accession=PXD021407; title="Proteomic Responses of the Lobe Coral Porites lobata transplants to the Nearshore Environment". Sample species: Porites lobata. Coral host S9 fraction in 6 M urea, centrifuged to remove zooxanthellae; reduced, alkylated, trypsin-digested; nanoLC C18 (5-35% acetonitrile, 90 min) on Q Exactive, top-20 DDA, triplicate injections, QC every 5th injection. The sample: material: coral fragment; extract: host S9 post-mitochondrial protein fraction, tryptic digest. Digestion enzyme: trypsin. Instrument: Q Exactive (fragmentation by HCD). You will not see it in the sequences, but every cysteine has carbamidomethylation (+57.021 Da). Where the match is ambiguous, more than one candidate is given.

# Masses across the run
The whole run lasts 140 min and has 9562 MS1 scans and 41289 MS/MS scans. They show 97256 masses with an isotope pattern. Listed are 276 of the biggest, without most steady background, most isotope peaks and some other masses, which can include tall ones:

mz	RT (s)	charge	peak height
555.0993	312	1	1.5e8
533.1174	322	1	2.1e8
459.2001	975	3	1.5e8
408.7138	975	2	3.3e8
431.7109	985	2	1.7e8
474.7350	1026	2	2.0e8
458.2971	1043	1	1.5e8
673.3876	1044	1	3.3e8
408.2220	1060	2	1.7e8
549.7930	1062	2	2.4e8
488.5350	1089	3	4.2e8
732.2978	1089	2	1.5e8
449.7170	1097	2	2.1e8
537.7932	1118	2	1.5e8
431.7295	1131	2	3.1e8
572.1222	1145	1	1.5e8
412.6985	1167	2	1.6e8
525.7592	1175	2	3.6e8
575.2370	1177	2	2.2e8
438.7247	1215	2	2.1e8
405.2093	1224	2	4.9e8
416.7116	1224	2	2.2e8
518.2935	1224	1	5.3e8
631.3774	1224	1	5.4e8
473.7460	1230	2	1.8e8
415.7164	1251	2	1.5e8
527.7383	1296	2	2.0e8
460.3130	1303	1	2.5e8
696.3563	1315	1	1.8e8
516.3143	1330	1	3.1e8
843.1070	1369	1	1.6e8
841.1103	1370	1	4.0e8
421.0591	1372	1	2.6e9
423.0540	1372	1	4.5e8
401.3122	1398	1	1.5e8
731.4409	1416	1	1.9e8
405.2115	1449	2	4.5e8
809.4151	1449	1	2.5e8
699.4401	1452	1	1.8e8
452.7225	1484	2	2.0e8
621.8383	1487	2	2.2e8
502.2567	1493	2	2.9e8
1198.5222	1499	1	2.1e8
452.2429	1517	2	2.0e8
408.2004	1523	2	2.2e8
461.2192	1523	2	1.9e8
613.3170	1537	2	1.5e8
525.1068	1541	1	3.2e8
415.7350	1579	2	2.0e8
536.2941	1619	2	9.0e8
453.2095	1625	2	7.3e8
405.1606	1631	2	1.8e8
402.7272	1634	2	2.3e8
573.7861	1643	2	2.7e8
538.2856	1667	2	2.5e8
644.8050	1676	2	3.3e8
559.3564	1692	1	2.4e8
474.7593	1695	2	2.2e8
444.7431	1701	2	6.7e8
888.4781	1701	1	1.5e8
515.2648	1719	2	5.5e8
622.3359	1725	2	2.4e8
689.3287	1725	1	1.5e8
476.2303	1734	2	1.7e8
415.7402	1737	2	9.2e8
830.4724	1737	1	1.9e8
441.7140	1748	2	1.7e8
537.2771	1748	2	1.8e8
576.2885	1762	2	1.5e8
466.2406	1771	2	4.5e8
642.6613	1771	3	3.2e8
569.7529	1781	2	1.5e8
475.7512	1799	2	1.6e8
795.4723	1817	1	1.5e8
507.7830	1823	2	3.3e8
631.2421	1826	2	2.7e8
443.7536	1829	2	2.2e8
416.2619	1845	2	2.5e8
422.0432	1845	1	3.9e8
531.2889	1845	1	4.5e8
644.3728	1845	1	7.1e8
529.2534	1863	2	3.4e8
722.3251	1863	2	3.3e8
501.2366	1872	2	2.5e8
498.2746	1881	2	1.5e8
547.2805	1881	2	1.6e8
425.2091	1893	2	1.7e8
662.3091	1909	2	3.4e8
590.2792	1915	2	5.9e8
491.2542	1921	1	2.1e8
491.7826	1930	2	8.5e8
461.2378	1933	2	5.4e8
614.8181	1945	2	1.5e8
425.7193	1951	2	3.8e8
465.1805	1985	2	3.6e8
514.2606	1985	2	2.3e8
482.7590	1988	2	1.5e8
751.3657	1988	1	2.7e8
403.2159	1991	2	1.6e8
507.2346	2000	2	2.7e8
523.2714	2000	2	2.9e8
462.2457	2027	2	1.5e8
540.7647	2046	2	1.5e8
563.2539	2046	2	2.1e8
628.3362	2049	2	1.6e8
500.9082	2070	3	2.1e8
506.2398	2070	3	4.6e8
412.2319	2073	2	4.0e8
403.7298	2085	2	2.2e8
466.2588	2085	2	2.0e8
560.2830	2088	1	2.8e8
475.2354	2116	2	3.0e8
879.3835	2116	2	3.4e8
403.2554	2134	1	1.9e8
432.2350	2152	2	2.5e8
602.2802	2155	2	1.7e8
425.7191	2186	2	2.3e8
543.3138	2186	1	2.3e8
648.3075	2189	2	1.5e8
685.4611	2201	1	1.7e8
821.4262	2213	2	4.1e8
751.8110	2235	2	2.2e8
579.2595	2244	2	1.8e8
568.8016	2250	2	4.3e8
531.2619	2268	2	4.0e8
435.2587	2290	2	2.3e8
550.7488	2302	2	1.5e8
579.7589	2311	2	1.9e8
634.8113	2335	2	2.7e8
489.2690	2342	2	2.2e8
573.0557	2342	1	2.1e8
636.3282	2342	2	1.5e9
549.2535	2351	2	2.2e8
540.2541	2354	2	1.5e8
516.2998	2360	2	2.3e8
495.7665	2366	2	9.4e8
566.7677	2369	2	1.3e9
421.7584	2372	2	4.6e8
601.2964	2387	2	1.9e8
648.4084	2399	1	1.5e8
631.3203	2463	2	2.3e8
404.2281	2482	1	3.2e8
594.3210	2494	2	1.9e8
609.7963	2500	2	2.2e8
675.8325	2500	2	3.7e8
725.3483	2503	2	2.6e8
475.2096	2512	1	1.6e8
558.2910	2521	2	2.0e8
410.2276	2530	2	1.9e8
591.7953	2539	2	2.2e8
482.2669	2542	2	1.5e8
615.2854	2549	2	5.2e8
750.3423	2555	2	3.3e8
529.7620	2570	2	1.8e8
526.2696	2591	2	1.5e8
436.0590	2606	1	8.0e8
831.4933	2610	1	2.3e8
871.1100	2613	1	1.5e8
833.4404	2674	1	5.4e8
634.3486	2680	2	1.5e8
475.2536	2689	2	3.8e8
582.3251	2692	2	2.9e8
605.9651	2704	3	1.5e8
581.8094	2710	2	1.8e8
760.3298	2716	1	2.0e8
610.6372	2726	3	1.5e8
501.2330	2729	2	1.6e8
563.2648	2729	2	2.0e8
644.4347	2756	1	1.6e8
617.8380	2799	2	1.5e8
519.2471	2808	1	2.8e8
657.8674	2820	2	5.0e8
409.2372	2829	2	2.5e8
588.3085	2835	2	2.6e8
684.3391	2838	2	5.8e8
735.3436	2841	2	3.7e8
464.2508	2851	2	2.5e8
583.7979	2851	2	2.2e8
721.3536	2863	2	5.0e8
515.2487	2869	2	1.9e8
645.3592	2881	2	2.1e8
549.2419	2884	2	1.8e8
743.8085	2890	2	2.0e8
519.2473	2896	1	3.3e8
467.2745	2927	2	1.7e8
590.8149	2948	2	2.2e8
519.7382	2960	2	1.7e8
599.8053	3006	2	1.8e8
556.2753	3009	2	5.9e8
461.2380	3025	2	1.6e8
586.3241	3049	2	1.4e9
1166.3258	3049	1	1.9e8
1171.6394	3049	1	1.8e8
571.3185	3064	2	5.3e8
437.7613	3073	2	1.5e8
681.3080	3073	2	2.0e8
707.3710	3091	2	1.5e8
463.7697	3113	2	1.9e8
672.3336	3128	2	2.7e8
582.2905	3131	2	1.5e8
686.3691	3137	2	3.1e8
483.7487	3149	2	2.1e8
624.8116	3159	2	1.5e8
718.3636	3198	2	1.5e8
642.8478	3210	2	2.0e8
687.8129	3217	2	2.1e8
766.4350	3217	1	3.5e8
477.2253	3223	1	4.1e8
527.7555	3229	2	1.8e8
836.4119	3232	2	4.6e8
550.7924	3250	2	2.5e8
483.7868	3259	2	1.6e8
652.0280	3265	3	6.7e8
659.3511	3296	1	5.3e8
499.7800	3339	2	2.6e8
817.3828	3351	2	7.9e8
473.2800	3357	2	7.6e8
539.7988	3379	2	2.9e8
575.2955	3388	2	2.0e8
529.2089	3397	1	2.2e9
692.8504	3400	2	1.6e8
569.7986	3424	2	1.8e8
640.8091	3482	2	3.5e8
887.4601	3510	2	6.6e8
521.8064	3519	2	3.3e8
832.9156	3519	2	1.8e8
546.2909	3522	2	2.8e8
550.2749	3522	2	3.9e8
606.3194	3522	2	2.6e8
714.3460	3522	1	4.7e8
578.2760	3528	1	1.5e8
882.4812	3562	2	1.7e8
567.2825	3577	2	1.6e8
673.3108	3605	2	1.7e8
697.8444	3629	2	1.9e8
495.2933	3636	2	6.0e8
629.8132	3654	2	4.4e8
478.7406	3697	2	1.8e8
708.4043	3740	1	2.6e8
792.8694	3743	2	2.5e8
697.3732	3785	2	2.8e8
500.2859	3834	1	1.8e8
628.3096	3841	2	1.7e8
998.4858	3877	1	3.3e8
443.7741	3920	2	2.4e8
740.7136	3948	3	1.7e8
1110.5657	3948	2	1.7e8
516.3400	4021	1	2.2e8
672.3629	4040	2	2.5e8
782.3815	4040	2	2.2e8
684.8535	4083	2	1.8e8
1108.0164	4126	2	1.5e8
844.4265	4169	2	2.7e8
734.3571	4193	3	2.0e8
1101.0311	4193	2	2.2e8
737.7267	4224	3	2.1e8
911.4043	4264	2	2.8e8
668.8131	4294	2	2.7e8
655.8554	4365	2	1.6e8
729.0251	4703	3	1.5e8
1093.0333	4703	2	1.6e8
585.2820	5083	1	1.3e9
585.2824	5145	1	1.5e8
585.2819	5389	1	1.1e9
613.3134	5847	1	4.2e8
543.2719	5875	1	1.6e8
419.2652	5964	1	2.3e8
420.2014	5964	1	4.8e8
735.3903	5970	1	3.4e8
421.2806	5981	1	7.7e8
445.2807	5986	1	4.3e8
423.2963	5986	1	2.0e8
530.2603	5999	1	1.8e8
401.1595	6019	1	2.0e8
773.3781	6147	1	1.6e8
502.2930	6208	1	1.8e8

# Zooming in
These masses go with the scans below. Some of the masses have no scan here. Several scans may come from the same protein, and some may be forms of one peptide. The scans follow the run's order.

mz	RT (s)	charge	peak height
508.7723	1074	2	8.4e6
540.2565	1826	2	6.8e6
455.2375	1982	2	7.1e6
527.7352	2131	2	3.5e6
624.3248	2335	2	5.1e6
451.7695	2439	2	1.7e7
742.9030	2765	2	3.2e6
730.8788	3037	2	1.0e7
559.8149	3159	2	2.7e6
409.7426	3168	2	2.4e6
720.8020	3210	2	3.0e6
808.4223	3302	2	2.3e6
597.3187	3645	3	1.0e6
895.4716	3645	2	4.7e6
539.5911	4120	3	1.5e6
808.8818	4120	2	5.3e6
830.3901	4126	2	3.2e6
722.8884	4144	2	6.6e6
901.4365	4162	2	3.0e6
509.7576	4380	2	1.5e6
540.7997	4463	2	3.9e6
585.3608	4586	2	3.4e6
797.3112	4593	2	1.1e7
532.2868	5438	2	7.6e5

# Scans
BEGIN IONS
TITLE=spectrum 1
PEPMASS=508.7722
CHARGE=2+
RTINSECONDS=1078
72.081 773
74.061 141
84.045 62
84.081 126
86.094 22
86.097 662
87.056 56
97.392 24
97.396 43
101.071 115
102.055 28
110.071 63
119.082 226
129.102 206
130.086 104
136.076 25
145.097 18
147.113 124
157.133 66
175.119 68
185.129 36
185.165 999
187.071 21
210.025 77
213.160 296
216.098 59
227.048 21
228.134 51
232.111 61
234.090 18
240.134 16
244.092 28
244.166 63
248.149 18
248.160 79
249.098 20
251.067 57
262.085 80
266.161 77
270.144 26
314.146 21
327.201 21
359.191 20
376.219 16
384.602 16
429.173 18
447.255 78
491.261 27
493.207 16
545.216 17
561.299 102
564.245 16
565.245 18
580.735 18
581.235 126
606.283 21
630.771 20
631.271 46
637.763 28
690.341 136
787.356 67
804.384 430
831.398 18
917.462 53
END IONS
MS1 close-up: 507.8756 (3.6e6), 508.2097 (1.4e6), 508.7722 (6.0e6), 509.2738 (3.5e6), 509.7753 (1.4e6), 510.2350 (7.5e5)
Peptide: VLNENAQTK
Confidence in the match: secure
From: m7GpppX diphosphatase (PLOB_00006560, A0ABN8NA52)
Fragment assignments:
  185.165 a2
  72.081 imm V
  86.097 imm L/I
  804.384 y7
  213.160 b2
  129.102 y1-H2O
  74.061 imm T
  690.341 y6
  84.081 imm K-NH3
  147.113 y1
  101.071 imm Q
  130.086 y1-NH3
  561.299 y5
  248.160 y2
  447.255 y4
  787.356 y7-NH3
  84.045 imm E-H2O
  216.098 int. NE-CO
  87.056 imm N
  917.462 y8
  228.134 int. LN
  102.055 imm E
  244.092 int. NE
  327.201 b3
  314.146 int. NAQ
  359.191 y3-NH3
  429.173 int. NENA
  376.219 y3

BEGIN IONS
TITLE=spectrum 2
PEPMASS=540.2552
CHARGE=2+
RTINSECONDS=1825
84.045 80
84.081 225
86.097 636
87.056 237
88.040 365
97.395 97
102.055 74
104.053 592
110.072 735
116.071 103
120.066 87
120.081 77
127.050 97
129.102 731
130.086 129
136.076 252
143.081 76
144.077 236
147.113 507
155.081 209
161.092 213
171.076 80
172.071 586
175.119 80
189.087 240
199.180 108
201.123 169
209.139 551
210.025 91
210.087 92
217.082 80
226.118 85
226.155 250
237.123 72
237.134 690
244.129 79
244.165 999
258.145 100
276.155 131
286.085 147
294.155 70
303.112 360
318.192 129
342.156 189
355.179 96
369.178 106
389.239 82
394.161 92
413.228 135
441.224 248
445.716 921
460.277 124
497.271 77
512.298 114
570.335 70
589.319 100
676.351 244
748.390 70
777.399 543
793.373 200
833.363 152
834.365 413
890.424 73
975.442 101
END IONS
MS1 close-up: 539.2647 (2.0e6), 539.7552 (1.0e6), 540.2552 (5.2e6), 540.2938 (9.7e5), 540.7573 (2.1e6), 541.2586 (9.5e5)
Peptide: unknown

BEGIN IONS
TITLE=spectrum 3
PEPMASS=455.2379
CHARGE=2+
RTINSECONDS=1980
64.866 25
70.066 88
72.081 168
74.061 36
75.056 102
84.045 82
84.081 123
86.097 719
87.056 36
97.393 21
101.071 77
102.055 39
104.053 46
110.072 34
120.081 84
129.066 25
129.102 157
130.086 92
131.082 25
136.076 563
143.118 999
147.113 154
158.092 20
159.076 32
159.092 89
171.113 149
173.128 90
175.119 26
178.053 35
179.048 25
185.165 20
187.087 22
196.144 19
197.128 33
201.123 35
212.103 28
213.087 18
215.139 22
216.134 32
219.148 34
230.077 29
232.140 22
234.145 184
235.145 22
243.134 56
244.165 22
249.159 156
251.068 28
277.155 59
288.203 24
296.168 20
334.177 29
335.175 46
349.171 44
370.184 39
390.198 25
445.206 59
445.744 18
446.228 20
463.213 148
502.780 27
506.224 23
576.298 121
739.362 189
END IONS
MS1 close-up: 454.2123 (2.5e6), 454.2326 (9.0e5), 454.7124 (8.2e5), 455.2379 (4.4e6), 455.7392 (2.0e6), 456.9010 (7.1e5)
Peptide: GIYLNDSK
Confidence in the match: secure
From: Arginine kinase (PLOB_00038062, A0ABN8P7C6)
Fragment assignments:
  143.118 a2
  86.097 imm L/I
  136.076 imm Y
  739.362 y6
  234.145 y2
  129.102 y1-H2O
  249.159 int. IY-CO
  147.113 y1
  171.113 b2
  463.213 y4
  84.081 imm K-NH3
  576.298 y5
  130.086 y1-NH3
  277.155 int. IY
  445.206 y4-H2O
  349.171 y3
  370.184 y6^2
  87.056 imm N
  216.134 y2-H2O
  230.077 int. ND
  334.177 b3
  506.224 int. YLND
  446.228 prec-H2O^2

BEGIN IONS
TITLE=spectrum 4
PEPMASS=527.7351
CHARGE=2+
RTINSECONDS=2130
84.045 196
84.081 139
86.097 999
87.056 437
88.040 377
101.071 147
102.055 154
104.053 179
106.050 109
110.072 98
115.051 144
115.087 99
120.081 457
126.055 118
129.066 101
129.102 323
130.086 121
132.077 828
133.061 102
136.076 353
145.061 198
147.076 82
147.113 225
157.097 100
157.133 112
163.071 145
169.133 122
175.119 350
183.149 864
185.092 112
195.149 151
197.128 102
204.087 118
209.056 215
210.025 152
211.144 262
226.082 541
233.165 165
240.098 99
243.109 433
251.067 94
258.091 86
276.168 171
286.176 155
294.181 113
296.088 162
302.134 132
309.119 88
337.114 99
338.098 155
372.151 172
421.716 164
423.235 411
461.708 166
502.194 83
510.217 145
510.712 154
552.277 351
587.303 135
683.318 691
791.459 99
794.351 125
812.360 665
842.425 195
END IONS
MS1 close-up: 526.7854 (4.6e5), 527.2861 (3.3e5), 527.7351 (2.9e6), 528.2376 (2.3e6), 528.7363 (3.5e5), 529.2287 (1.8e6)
Peptide: NQEMEFTR
Confidence in the match: secure
From: Aconitate hydratase (PLOB_00025271, A0ABN8MUJ0)
Fragment assignments:
  683.318 y5
  812.360 y6
  226.082 b2-NH3
  120.081 imm F
  87.056 a1
  243.109 b2
  423.235 y3
  552.277 y4
  175.119 y1
  84.045 imm E-H2O
  104.053 imm M
  372.151 b3
  276.168 y2
  461.708 y7-H2O^2
  102.055 imm E
  101.071 imm Q
  794.351 y6-H2O

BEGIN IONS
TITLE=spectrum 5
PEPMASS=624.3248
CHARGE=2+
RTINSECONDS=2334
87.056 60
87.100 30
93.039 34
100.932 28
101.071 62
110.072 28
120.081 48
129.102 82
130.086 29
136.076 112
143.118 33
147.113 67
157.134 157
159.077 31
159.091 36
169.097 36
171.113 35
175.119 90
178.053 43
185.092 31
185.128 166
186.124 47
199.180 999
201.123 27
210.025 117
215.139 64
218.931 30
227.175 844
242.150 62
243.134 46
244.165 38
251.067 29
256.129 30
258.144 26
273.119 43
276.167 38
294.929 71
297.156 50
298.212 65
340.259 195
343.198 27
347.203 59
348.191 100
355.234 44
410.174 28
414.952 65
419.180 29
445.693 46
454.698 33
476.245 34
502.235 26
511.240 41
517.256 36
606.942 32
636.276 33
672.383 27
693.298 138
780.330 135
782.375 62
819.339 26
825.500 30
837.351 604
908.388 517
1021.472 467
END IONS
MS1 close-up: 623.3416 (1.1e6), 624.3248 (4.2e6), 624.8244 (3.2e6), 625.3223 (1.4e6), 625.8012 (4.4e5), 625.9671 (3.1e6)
Peptide: LILAGSGCEATR
Confidence in the match: secure
From: 4-hydroxy-2-oxoglutarate aldolase, mitochondrial (PLOB_00030398, A0ABN8P089)
Fragment assignments:
  199.180 a2
  227.175 b2
  837.351 y8
  908.388 y9
  1021.472 y10
  340.259 b3
  185.128 int. LA
  157.134 int. LA-CO
  693.298 y6
  780.330 y7
  175.119 y1
  298.212 int. ILA
  242.150 int. LAG
  347.203 y3
  445.693 y9-H2O^2
  355.234 int. ILAG
  273.119 int. AGSG
  511.240 y10^2
  276.167 y2
  476.245 y4
  454.698 y9^2
  636.276 y5
  419.180 y8^2
  410.174 y8-H2O^2
  502.235 y10-H2O^2
  819.339 y8-H2O

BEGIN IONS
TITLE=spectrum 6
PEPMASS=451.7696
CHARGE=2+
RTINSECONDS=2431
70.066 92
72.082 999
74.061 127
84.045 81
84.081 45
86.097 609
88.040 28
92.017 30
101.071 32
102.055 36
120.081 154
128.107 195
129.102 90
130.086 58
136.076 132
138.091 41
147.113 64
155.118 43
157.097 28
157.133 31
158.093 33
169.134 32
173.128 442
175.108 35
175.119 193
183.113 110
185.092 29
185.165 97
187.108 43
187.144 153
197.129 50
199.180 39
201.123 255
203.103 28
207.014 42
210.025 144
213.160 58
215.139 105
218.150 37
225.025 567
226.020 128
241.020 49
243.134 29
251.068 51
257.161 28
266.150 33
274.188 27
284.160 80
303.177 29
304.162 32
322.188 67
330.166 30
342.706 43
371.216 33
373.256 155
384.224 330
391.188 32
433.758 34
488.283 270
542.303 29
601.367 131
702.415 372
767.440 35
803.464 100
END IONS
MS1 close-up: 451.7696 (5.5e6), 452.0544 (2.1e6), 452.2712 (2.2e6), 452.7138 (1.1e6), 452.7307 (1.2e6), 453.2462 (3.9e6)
Peptide: not identified

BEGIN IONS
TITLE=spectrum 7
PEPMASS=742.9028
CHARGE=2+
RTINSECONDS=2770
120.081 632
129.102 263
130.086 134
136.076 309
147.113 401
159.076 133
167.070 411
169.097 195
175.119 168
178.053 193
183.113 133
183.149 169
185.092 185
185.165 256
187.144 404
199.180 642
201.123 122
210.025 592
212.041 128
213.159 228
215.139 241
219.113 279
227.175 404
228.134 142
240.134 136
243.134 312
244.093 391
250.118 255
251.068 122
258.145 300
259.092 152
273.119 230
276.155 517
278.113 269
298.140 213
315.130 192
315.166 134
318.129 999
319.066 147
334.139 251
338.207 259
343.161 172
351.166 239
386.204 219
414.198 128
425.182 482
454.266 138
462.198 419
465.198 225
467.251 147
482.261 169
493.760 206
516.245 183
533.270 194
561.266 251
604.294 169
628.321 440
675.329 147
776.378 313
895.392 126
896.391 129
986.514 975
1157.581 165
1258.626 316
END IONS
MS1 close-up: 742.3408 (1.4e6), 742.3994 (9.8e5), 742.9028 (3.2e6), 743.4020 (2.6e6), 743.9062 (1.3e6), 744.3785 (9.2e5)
Peptide: ILTGNPITAEEAQK
Confidence in the match: secure
From: enoyl-CoA hydratase (PLOB_00043426, A0ABN8PKG0)
Fragment assignments:
  986.514 y9
  199.180 a2
  227.175 b2
  147.113 y1
  1258.626 y12
  776.378 y7
  258.145 y2-NH3
  129.102 y1-H2O
  273.119 int. TGN
  386.204 int. LTGN
  493.760 y9^2
  604.294 y5
  482.261 b5-NH3
  1157.581 y11
  675.329 y6
  130.086 y1-NH3

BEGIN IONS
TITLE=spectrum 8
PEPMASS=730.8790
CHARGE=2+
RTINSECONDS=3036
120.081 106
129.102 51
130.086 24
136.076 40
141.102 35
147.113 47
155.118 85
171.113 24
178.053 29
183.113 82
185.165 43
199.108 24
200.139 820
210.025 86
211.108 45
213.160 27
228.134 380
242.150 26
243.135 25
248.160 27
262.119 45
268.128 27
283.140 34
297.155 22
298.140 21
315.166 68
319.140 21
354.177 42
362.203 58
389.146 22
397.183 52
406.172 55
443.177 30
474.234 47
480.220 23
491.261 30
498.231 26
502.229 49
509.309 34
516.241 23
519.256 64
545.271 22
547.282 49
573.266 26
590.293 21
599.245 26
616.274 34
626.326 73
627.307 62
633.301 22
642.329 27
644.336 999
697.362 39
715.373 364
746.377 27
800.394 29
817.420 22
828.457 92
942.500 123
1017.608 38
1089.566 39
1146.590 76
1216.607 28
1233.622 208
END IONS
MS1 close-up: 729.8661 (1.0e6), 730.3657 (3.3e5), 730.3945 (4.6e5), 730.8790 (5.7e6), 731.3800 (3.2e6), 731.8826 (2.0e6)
Peptide: NISGFNLAPGQNTK
Confidence in the match: secure
From: Arginine kinase (PLOB_00038062, A0ABN8P7C6)
Fragment assignments:
  644.336 y6
  200.139 a2
  228.134 b2
  715.373 y7
  1233.622 y12
  942.500 y9
  120.081 imm F
  828.457 y8
  1146.590 y11
  626.326 y6-H2O
  315.166 b3
  519.256 b5
  627.307 y6-NH3
  362.203 y3
  406.172 int. SGFN
  397.183 int. PGQN
  129.102 y1-H2O
  502.229 b5-NH3
  547.282 y5
  147.113 y1
  211.108 b2-NH3
  262.119 int. FN
  354.177 b4-H2O
  697.362 y7-H2O
  1089.566 y10
  283.140 int. PGQ
  616.274 b6-NH3
  491.261 a5
  800.394 b8-NH3
  248.160 y2
  746.377 b7
  498.231 int. PGQNT
  130.086 y1-NH3
  633.301 b6
  817.420 b8
  297.155 b3-H2O
  319.140 int. GFN
  298.140 b3-NH3

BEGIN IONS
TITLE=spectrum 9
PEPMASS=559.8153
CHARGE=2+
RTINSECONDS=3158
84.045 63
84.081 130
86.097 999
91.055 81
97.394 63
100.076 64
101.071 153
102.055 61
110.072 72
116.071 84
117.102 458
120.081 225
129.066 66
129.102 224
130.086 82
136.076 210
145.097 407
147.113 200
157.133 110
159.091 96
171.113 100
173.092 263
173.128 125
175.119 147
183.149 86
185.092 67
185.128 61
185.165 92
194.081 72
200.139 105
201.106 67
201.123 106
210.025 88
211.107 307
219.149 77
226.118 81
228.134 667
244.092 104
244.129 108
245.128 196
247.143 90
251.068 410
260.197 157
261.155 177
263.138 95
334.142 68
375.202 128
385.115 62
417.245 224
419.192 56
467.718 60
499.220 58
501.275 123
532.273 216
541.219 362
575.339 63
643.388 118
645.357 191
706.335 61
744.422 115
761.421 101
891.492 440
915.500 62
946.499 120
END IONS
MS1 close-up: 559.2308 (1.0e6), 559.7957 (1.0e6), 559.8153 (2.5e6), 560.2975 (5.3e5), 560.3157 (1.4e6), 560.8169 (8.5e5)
Peptide: VQFVIDGVNK
Confidence in the match: secure
From: Arginine kinase (PLOB_00038062, A0ABN8P7C6)
Fragment assignments:
  86.097 imm L/I
  228.134 b2
  891.492 y8
  211.107 b2-NH3
  120.081 imm F
  417.245 y4
  129.102 y1-H2O
  532.273 y5
  147.113 y1
  645.357 y6
  261.155 y2
  101.071 imm Q
  84.081 imm K-NH3
  375.202 b3
  501.275 y9-H2O^2
  744.422 y7
  244.129 y2-NH3
  200.139 a2
  247.143 int. FV
  130.086 y1-NH3
  219.149 int. FV-CO
  84.045 imm Q-NH3

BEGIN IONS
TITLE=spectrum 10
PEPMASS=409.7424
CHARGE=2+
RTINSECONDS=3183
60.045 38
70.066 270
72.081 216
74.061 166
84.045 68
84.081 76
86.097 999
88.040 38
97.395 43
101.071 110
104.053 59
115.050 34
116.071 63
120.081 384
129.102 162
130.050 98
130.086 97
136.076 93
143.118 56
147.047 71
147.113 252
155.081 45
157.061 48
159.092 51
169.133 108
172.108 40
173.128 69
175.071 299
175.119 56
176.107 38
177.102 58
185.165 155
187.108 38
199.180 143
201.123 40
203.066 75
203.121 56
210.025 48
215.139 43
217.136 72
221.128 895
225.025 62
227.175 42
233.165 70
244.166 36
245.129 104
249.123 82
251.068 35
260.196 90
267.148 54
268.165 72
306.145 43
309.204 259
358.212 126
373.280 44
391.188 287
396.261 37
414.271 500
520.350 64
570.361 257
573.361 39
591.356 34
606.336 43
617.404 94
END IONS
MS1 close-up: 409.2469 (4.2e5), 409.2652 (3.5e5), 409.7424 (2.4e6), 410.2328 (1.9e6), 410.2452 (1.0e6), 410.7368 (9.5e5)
Peptide: TFGVPGLK
Confidence in the match: probable
From: 4-hydroxy-2-oxoglutarate aldolase, mitochondrial (PLOB_00030398, A0ABN8P089)
Fragment assignments:
  86.097 imm L/I
  221.128 a2
  414.271 y4
  120.081 imm F
  70.066 imm P
  570.361 y6
  147.113 y1
  72.081 imm V
  74.061 a1
  129.102 y1-H2O
  130.086 y1-NH3
  260.196 y2
  249.123 b2
  84.081 imm K-NH3
  268.165 int. PGL
  155.081 int. PG
  306.145 b3
  396.261 y4-H2O

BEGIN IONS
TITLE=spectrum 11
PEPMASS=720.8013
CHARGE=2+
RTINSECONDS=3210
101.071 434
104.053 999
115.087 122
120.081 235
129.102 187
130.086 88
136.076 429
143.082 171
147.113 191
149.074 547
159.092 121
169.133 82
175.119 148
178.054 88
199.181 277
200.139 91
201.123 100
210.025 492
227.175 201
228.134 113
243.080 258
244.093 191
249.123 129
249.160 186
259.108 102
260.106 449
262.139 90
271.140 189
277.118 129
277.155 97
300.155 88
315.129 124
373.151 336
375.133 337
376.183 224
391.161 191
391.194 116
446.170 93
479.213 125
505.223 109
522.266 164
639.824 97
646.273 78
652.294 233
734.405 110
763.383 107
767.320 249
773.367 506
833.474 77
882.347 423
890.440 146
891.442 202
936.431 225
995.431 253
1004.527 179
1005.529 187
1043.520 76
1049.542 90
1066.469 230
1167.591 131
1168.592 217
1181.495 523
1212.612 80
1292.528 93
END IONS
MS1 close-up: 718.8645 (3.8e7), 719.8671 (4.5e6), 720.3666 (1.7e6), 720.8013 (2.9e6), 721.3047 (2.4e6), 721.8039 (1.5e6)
Peptide: MQDALDDFENDK
Confidence in the match: secure
From: enoyl-CoA hydratase (PLOB_00043426, A0ABN8PKG0)
Fragment assignments:
  104.053 imm M
  1181.495 y10
  260.106 b2
  101.071 imm Q
  882.347 y7
  375.133 b3
  373.151 int. FEN-H2O
  243.080 b2-NH3
  995.431 y8
  767.320 y6
  120.081 imm F
  652.294 y5
  1066.469 y9
  376.183 y3
  391.161 int. FEN
  147.113 y1
  129.102 y1-H2O
  315.129 int. QDA
  505.223 y4
  1292.528 y11-NH3
  446.170 b4
  262.139 y2
  300.155 int. DAL
  130.086 y1-NH3
  646.273 y11-H2O^2

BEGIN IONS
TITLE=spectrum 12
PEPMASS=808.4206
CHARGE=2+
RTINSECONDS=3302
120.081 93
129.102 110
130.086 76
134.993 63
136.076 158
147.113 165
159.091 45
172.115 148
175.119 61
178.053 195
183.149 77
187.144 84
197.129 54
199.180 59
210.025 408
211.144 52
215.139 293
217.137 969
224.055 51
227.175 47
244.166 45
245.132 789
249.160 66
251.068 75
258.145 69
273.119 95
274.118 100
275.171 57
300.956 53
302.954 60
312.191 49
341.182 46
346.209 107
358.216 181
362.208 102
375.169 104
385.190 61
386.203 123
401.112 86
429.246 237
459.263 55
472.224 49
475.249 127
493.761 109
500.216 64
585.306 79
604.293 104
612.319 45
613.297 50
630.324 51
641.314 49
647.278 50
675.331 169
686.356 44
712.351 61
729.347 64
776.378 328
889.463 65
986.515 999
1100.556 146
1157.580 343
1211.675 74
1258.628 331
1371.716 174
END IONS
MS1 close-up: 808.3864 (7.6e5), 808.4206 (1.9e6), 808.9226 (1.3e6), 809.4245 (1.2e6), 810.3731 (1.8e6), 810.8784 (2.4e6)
Compared with scan 7, this peptide measures about 131.04 Da heavier. Shared peaks include scan 7's y1, y5, y6, y7, y9, y9^2, y11 and y12. Shifted by that mass: scan 7's b2 to 358.216 (b3 here).
Peptide: MILTGNPITAEEAQK
Confidence in the match: secure
From: enoyl-CoA hydratase (PLOB_00043426, A0ABN8PKG0)
Fragment assignments:
  986.515 y9
  217.137 a2
  245.132 b2
  1157.580 y11
  1258.628 y12
  776.378 y7
  215.139 int. LT
  358.216 b3
  1371.716 y13
  675.331 y6
  147.113 y1
  1100.556 y10
  475.249 y4
  386.203 int. LTGN
  129.102 y1-H2O
  493.761 y9^2
  346.209 y3
  604.293 y5
  273.119 int. TGN
  187.144 int. LT-CO
  183.149 int. PI-CO
  130.086 y1-NH3
  258.145 y2-NH3
  889.463 y8
  199.180 int. IL-CO
  275.171 y2
  459.263 b4
  197.129 int. LT-H2O
  211.144 int. PI
  630.324 b6
  613.297 b6-NH3
  641.314 int. PITAEE
  312.191 int. PIT
  227.175 int. IL
  612.319 b6-H2O
  686.356 y13^2

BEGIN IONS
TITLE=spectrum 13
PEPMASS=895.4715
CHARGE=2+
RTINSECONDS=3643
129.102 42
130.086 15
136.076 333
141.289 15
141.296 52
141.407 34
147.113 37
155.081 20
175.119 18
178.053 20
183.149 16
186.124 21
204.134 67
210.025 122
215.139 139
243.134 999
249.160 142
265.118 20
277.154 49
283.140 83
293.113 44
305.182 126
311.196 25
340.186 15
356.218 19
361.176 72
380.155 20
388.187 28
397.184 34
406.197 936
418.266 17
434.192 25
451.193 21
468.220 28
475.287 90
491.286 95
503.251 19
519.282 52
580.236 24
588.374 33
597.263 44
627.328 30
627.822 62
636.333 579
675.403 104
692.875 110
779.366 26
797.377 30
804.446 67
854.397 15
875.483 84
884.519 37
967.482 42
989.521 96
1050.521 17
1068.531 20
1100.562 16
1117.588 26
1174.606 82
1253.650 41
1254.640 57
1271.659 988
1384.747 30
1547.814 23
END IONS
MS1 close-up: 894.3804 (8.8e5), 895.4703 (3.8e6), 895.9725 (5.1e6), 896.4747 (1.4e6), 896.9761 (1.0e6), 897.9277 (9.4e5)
Peptide: LEYLPGQNAESLGLTGK
Confidence in the match: secure
From: Aconitate hydratase (PLOB_00025271, A0ABN8MUJ0)
Fragment assignments:
  243.134 b2
  1271.659 y13
  406.197 b3
  636.333 y13^2
  136.076 imm Y
  249.160 int. YL-CO
  215.139 a2
  305.182 y3
  692.875 y14^2
  675.403 y7
  989.521 y10
  491.286 a4
  475.287 y5
  875.483 y9
  283.140 int. PGQ
  1174.606 y12
  204.134 y2
  804.446 y8
  627.822 y13-NH3^2
  1254.640 y13-NH3
  519.282 b4
  277.154 int. YL
  597.263 int. PGQNAE
  293.113 int. EY
  129.102 y1-H2O
  1253.650 y13-H2O
  147.113 y1
  397.184 int. PGQN
  588.374 y6
  627.328 y13-H2O^2
  1384.747 y14
  468.220 int. PGQNA
  388.187 b3-H2O
  1117.588 y11
  1547.814 y15
  186.124 y2-H2O
  155.081 int. PG
  265.118 int. EY-CO
  503.251 int. EYLP
  418.266 y4
  1100.562 y11-NH3
  130.086 y1-NH3

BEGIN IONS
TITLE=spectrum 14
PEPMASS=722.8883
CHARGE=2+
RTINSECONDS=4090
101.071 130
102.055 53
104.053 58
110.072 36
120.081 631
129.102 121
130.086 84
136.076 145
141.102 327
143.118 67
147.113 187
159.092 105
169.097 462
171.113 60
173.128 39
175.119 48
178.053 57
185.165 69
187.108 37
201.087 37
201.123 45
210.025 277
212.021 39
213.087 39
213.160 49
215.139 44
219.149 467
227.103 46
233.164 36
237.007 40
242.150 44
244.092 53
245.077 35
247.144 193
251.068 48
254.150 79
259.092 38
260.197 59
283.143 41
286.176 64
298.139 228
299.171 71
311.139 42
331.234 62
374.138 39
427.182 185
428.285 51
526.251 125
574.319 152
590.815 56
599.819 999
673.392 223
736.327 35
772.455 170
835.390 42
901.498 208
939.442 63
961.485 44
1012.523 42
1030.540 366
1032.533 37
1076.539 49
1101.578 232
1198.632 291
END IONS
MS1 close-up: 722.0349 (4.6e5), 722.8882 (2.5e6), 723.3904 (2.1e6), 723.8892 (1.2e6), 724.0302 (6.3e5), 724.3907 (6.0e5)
Peptide: VFPAEEVVNEAIK
Confidence in the match: secure
From: enoyl-CoA hydratase (PLOB_00043426, A0ABN8PKG0)
Fragment assignments:
  599.819 y11^2
  120.081 imm F
  219.149 a2
  169.097 int. PA
  1030.540 y9
  141.102 int. PA-CO
  1198.632 y11
  1101.578 y10
  298.139 int. PAE
  673.392 y6
  901.498 y8
  247.144 b2
  147.113 y1
  427.182 int. PAEE
  772.455 y7
  574.319 y5
  526.251 int. PAEEV
  129.102 y1-H2O
  130.086 y1-NH3
  331.234 y3
  260.197 y2
  590.815 y11-H2O^2
  102.055 imm E
  244.092 int. NE
  1012.523 y9-H2O
  259.092 int. EE
  201.087 int. AE

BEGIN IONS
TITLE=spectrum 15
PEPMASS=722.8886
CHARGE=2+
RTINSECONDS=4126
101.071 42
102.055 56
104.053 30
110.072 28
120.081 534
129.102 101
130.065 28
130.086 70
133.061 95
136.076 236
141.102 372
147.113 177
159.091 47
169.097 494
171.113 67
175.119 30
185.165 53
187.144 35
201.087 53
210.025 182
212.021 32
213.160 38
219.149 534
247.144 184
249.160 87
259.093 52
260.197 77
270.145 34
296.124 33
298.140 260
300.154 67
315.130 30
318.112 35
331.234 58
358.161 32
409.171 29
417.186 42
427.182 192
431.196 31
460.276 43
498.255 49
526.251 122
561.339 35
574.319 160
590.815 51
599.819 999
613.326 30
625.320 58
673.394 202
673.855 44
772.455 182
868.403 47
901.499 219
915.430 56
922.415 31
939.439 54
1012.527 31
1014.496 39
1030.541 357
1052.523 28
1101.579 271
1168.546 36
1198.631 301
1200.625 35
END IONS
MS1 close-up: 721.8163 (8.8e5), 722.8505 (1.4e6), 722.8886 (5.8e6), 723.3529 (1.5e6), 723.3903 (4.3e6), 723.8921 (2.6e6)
Same precursor as scan 14. Recurring here: scan 14's y5, y6, y7, y8, y9, y10, y11 and y11^2.
Peptide: VFPAEEVVNEAIK
Confidence in the match: secure
From: enoyl-CoA hydratase (PLOB_00043426, A0ABN8PKG0)
Fragment assignments:
  599.819 y11^2
  120.081 imm F
  219.149 a2
  169.097 int. PA
  141.102 int. PA-CO
  1030.541 y9
  1198.631 y11
  1101.579 y10
  298.140 int. PAE
  901.499 y8
  673.394 y6
  427.182 int. PAEE
  247.144 b2
  772.455 y7
  147.113 y1
  574.319 y5
  526.251 int. PAEEV
  129.102 y1-H2O
  260.197 y2
  130.086 y1-NH3
  331.234 y3
  625.320 int. PAEEVV
  102.055 imm E
  201.087 int. AE
  259.093 int. EE
  590.815 y11-H2O^2
  460.276 y4
  1168.546 b11-NH3
  358.161 int. EEV
  1012.527 y9-H2O
  315.130 int. NEA

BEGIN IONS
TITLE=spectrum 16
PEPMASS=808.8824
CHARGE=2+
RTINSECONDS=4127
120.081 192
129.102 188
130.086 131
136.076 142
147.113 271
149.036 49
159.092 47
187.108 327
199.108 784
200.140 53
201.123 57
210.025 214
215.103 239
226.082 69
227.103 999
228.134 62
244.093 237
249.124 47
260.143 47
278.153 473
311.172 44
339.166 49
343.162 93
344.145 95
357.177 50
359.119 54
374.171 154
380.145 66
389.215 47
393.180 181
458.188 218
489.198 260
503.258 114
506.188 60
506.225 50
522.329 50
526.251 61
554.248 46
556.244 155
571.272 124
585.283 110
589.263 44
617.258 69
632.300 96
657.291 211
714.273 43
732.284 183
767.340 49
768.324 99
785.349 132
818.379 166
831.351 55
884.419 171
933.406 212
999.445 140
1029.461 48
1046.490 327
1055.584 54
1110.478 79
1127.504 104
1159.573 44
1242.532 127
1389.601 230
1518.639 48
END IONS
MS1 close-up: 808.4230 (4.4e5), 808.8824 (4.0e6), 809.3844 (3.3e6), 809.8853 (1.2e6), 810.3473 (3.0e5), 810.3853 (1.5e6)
Peptide: DVENILDWENNQK
Confidence in the match: secure
From: Aconitate hydratase (PLOB_00025271, A0ABN8MUJ0)
Fragment assignments:
  1046.490 y8
  187.108 a2
  147.113 y1
  215.103 b2
  458.188 b4
  933.406 y7
  129.102 y1-H2O
  818.379 y6
  130.086 y1-NH3
  571.272 b5
  503.258 y4
  632.300 y5
  344.145 b3
  343.162 int. VEN
  357.177 int. ENI
  339.166 int. ENI-H2O
  1029.461 y8-NH3
  159.092 imm W
  389.215 y3
  554.248 b5-NH3
  1159.573 y9

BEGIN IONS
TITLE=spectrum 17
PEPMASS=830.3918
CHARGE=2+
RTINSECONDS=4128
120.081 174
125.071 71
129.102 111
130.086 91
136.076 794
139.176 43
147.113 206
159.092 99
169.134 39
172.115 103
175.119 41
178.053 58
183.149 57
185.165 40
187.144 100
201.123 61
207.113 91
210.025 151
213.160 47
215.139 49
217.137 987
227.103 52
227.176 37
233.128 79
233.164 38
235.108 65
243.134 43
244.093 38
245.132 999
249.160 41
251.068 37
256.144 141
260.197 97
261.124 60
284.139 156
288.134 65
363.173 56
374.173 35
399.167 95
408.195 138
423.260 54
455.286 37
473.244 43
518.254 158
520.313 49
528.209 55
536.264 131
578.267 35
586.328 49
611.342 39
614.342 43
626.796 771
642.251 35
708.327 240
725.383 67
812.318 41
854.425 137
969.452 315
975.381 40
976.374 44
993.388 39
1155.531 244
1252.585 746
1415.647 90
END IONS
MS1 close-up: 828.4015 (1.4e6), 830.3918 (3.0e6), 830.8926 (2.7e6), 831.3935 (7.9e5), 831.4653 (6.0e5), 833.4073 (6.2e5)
Peptide: MLYPWDENSTYIK
Confidence in the match: secure
From: Aconitate hydratase (PLOB_00025271, A0ABN8MUJ0)
Fragment assignments:
  245.132 b2
  217.137 a2
  136.076 imm Y
  626.796 y10^2
  1252.585 y10
  969.452 y8
  1155.531 y9
  708.327 y11^2
  147.113 y1
  284.139 int. PW
  256.144 int. PW-CO
  408.195 b3
  854.425 y7
  129.102 y1-H2O
  159.092 imm W
  260.197 y2
  399.167 int. PWD
  130.086 y1-NH3
  1415.647 y11
  233.128 int. YP-CO
  725.383 y6
  261.124 int. YP
  528.209 int. PWDE
  423.260 y3
  611.342 y5
  244.093 int. EN
  578.267 y9^2
  642.251 int. PWDEN

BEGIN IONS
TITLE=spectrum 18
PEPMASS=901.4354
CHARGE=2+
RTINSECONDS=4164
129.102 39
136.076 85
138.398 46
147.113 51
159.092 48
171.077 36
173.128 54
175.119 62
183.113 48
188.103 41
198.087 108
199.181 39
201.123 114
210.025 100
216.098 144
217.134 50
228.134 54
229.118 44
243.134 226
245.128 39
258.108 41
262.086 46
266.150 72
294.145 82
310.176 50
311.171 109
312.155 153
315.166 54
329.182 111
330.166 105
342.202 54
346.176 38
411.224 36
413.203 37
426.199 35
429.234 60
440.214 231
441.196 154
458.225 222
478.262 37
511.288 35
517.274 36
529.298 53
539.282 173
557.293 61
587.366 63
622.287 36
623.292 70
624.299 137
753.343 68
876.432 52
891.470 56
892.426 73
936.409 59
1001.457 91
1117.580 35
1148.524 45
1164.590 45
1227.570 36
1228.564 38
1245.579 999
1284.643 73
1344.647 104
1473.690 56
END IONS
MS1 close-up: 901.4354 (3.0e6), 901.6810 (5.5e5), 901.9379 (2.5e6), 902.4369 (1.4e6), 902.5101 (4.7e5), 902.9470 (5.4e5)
Peptide: QSLEVPFTFEGQEYK
Confidence in the match: secure
From: Aconitate hydratase (PLOB_00025271, A0ABN8MUJ0)
Fragment assignments:
  1245.579 y10
  440.214 b4-H2O
  243.134 int. LE
  458.225 b4
  539.282 b5-H2O
  441.196 b4-NH3
  312.155 b3-NH3
  216.098 b2
  624.299 y5
  201.123 int. SL
  329.182 b3
  311.171 b3-H2O
  198.087 b2-H2O
  330.166 int. SLE
  1344.647 y11
  1001.457 y8
  136.076 imm Y
  892.426 prec-H2O^2
  623.292 y10^2
  753.343 y6
  557.293 b5
  429.234 int. SLEV
  1473.690 y12
  173.128 int. SL-CO
  342.202 int. LEV
  529.298 a5
  147.113 y1
  310.176 y2
  217.134 int. PF-CO
  183.113 int. SL-H2O
  1148.524 y9
  229.118 int. EV
  188.103 a2
  258.108 int. QE
  245.128 int. PF
  129.102 y1-H2O
  346.176 int. PFT
  1228.564 y10-H2O 13C
  622.287 int. PFTFE
  1227.570 y10-H2O

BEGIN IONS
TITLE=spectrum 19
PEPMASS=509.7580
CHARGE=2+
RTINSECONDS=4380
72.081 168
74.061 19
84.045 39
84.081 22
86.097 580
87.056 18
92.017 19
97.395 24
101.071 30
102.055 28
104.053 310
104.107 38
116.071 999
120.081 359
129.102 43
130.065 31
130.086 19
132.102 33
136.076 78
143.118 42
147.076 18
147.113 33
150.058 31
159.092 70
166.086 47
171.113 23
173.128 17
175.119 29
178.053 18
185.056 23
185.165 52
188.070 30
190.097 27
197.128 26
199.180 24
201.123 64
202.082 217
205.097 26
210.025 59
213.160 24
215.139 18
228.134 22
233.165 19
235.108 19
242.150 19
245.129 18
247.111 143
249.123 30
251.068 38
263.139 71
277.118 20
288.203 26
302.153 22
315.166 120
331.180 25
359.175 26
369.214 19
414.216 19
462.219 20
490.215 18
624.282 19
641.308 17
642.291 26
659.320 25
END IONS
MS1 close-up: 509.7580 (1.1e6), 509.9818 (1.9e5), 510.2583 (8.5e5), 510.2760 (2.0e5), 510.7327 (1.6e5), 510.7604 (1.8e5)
Peptide: SNLVGMGIMP
Confidence in the match: secure
From: Aconitate hydratase (PLOB_00025271, A0ABN8MUJ0)
Fragment assignments:
  116.071 y1
  86.097 imm L/I
  104.053 imm M
  202.082 b2
  72.081 imm V
  247.111 y2
  315.166 b3
  185.165 int. LV-CO
  143.118 int. GI-CO
  642.291 b7-NH3
  359.175 int. GMGI
  659.320 b7
  213.160 int. LV
  171.113 int. GI
  185.056 b2-NH3
  302.153 int. MGI
  228.134 int. NL
  87.056 imm N
  641.308 b7-H2O

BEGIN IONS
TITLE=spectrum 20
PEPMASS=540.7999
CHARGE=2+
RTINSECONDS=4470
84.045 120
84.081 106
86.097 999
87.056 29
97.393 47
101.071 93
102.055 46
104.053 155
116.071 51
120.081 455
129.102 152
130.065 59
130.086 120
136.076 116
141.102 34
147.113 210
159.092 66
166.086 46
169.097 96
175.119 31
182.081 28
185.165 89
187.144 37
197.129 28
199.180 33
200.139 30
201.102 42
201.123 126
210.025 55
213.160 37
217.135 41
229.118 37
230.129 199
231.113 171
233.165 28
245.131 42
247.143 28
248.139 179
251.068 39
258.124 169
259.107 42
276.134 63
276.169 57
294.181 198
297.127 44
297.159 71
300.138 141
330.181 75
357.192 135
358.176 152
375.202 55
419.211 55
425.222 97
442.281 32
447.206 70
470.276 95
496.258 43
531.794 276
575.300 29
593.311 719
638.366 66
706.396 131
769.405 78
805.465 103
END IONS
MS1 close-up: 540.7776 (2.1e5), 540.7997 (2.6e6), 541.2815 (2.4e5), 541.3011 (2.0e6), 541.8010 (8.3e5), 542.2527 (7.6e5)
Peptide: QFVIPAMFK
Confidence in the match: secure
From: Aconitate hydratase (PLOB_00025271, A0ABN8MUJ0)
Fragment assignments:
  86.097 imm L/I
  593.311 y5
  120.081 imm F
  531.794 prec-H2O^2
  147.113 y1
  294.181 y2
  248.139 a2
  258.124 b2-H2O
  104.053 imm M
  358.176 b3-NH3
  129.102 y1-H2O
  300.138 int. PAM
  357.192 b3-H2O
  706.396 y6
  84.045 imm Q-NH3
  130.086 y1-NH3
  84.081 imm K-NH3
  805.465 y7
  425.222 y3
  169.097 int. PA
  470.276 b4-H2O
  101.071 a1
  185.165 int. VI-CO
  769.405 b7-H2O
  297.159 y5^2
  447.206 int. PAMF
  638.366 b6-H2O
  276.134 b2
  276.169 y2-H2O
  375.202 b3
  496.258 y4
  259.107 b2-NH3
  213.160 int. VI
  141.102 int. PA-CO
  247.143 int. FV

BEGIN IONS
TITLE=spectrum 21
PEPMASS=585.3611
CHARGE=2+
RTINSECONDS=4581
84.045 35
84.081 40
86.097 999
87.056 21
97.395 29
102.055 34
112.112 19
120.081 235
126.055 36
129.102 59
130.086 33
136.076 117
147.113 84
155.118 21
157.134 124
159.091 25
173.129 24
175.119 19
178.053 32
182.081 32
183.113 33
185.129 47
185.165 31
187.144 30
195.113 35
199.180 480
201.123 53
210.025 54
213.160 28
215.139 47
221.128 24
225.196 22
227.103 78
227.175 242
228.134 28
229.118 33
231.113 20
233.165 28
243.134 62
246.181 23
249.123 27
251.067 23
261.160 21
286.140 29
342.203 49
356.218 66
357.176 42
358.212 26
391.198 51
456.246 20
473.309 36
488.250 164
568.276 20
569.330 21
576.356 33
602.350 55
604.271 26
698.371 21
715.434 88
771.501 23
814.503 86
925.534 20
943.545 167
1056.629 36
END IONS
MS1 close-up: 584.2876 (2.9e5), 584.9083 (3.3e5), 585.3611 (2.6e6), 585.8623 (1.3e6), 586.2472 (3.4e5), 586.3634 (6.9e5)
Peptide: ILEVIENLVK
Confidence in the match: secure
From: Lipoxygenase domain-containing protein (PLOB_00035592, A0ABN8MZJ2)
Fragment assignments:
  86.097 imm L/I
  199.180 a2
  227.175 b2
  943.545 y8
  715.434 y6
  814.503 y7
  147.113 y1
  356.218 b3
  243.134 int. LE
  129.102 y1-H2O
  602.350 y5
  201.123 int. EV-CO
  342.203 int. LEV
  215.139 int. LE-CO
  357.176 int. IEN
  84.081 imm K-NH3
  1056.629 y9
  473.309 y4
  84.045 imm E-H2O
  102.055 imm E
  229.118 int. EV
  576.356 prec-H2O^2
  130.086 y1-NH3
  185.165 int. VI-CO
  228.134 int. NL
  213.160 int. VI
  246.181 y2
  87.056 imm N
  456.246 int. VIEN
  925.534 y8-H2O

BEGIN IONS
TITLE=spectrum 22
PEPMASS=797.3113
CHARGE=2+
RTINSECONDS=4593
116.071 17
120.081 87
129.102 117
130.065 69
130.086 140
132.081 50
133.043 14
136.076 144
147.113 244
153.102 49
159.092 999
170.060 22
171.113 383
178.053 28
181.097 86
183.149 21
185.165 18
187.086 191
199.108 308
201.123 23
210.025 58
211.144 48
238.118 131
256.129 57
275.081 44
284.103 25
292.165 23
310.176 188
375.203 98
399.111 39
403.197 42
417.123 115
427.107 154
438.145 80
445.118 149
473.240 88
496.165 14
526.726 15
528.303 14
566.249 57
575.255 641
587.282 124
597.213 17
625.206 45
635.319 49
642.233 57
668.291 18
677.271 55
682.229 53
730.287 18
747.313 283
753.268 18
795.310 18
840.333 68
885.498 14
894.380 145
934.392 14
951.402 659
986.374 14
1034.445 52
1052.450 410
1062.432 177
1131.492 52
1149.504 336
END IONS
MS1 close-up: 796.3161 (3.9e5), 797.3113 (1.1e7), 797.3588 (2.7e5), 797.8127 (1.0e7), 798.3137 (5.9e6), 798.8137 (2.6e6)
Peptide: no confident match

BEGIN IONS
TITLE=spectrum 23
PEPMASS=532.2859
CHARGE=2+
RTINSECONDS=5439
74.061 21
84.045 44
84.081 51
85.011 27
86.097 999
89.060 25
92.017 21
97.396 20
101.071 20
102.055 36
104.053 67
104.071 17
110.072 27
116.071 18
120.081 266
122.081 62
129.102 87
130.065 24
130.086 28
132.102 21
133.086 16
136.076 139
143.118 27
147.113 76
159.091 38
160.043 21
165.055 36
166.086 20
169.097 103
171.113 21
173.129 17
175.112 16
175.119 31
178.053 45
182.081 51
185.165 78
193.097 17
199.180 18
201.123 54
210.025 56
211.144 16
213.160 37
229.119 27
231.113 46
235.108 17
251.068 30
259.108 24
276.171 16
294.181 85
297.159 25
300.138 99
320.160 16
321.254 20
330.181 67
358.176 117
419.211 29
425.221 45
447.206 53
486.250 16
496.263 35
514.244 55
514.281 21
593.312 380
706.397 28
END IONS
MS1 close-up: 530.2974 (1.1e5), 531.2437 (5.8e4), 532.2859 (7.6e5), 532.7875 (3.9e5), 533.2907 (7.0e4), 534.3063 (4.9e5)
Relative to scan 20, this peptide measures about 17.03 Da lighter. Recurring here: that scan's y1, y2, y3, y4, y5, y5^2 and y6. Moved by the same mass: scan 20's b2 to 259.108, b3 to 358.176.
Peptide: [Gln->pyro-Glu]-QFVIPAMFK
Confidence in the match: secure
From: Aconitate hydratase (PLOB_00025271, A0ABN8MUJ0)
Fragment assignments:
  86.097 imm L/I
  593.312 y5
  120.081 imm F
  358.176 b3
  169.097 int. PA
  300.138 int. PAM
  129.102 y1-H2O
  294.181 y2
  185.165 int. VI-CO
  147.113 y1
  330.181 a3
  104.053 imm M
  447.206 int. PAMF
  84.081 imm K-NH3
  231.113 a2
  425.221 y3
  84.045 a1
  213.160 int. VI
  496.263 y4
  130.086 y1-NH3
  706.397 y6
  297.159 y5^2
  259.108 b2
  101.071 imm Q
  276.171 y2-H2O
  211.144 int. IP

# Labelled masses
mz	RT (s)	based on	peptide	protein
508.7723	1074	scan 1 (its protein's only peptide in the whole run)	VLNENAQTK	m7GpppX diphosphatase (A0ABN8NA52) (rests on one peptide)
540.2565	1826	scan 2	unknown	-
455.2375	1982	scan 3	GIYLNDSK	Arginine kinase (A0ABN8P7C6)
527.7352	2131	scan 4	NQEMEFTR	Aconitate hydratase (A0ABN8MUJ0)
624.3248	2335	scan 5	LILAGSGCEATR	4-hydroxy-2-oxoglutarate aldolase, mitochondrial (A0ABN8P089)
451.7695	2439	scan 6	unknown	-
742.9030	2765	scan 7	ILTGNPITAEEAQK	enoyl-CoA hydratase (A0ABN8PKG0)
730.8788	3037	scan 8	NISGFNLAPGQNTK	Arginine kinase (A0ABN8P7C6)
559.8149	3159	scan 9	VQFVIDGVNK	Arginine kinase (A0ABN8P7C6)
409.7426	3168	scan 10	TFGVPGLK	4-hydroxy-2-oxoglutarate aldolase, mitochondrial (A0ABN8P089)
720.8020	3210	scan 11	MQDALDDFENDK	enoyl-CoA hydratase (A0ABN8PKG0)
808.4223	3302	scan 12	MILTGNPITAEEAQK	enoyl-CoA hydratase (A0ABN8PKG0)
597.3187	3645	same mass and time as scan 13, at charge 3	LEYLPGQNAESLGLTGK	Aconitate hydratase (A0ABN8MUJ0)
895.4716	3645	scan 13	LEYLPGQNAESLGLTGK	Aconitate hydratase (A0ABN8MUJ0)
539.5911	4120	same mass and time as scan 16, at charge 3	DVENILDWENNQK	Aconitate hydratase (A0ABN8MUJ0)
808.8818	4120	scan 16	DVENILDWENNQK	Aconitate hydratase (A0ABN8MUJ0)
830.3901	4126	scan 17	MLYPWDENSTYIK	Aconitate hydratase (A0ABN8MUJ0)
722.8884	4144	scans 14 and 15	VFPAEEVVNEAIK	enoyl-CoA hydratase (A0ABN8PKG0)
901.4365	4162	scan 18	QSLEVPFTFEGQEYK	Aconitate hydratase (A0ABN8MUJ0)
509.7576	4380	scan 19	SNLVGMGIMP	Aconitate hydratase (A0ABN8MUJ0)
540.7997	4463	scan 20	QFVIPAMFK	Aconitate hydratase (A0ABN8MUJ0)
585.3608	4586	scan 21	ILEVIENLVK	Lipoxygenase domain-containing protein (A0ABN8MZJ2)
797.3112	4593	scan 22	unknown	-
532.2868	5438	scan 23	[Gln->pyro-Glu]-QFVIPAMFK	Aconitate hydratase (A0ABN8MUJ0)

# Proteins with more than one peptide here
- Scans 3, 8 and 9: 3 peptides of Arginine kinase (PLOB_00038062, A0ABN8P7C6). These scans cover residues 193-206, 273-280 and 411-420 of its 428 residues.
- Scans 4, 13, 16, 17, 18, 19, 20 and 23: 7 peptides of Aconitate hydratase (PLOB_00025271, A0ABN8MUJ0). These scans cover residues 63-75, 146-153, 413-427, 606-614, 636-648 and 810-836 of its 857 residues.
- Scans 5 and 10: 2 peptides of 4-hydroxy-2-oxoglutarate aldolase, mitochondrial (PLOB_00030398, A0ABN8P089). These scans cover residues 136-147 and 313-320 of its 360 residues.
- Scans 7, 11, 12, 14 and 15: 4 peptides of enoyl-CoA hydratase (PLOB_00043426, A0ABN8PKG0). These scans cover residues 73-84, 195-209 and 216-228 of its 294 residues.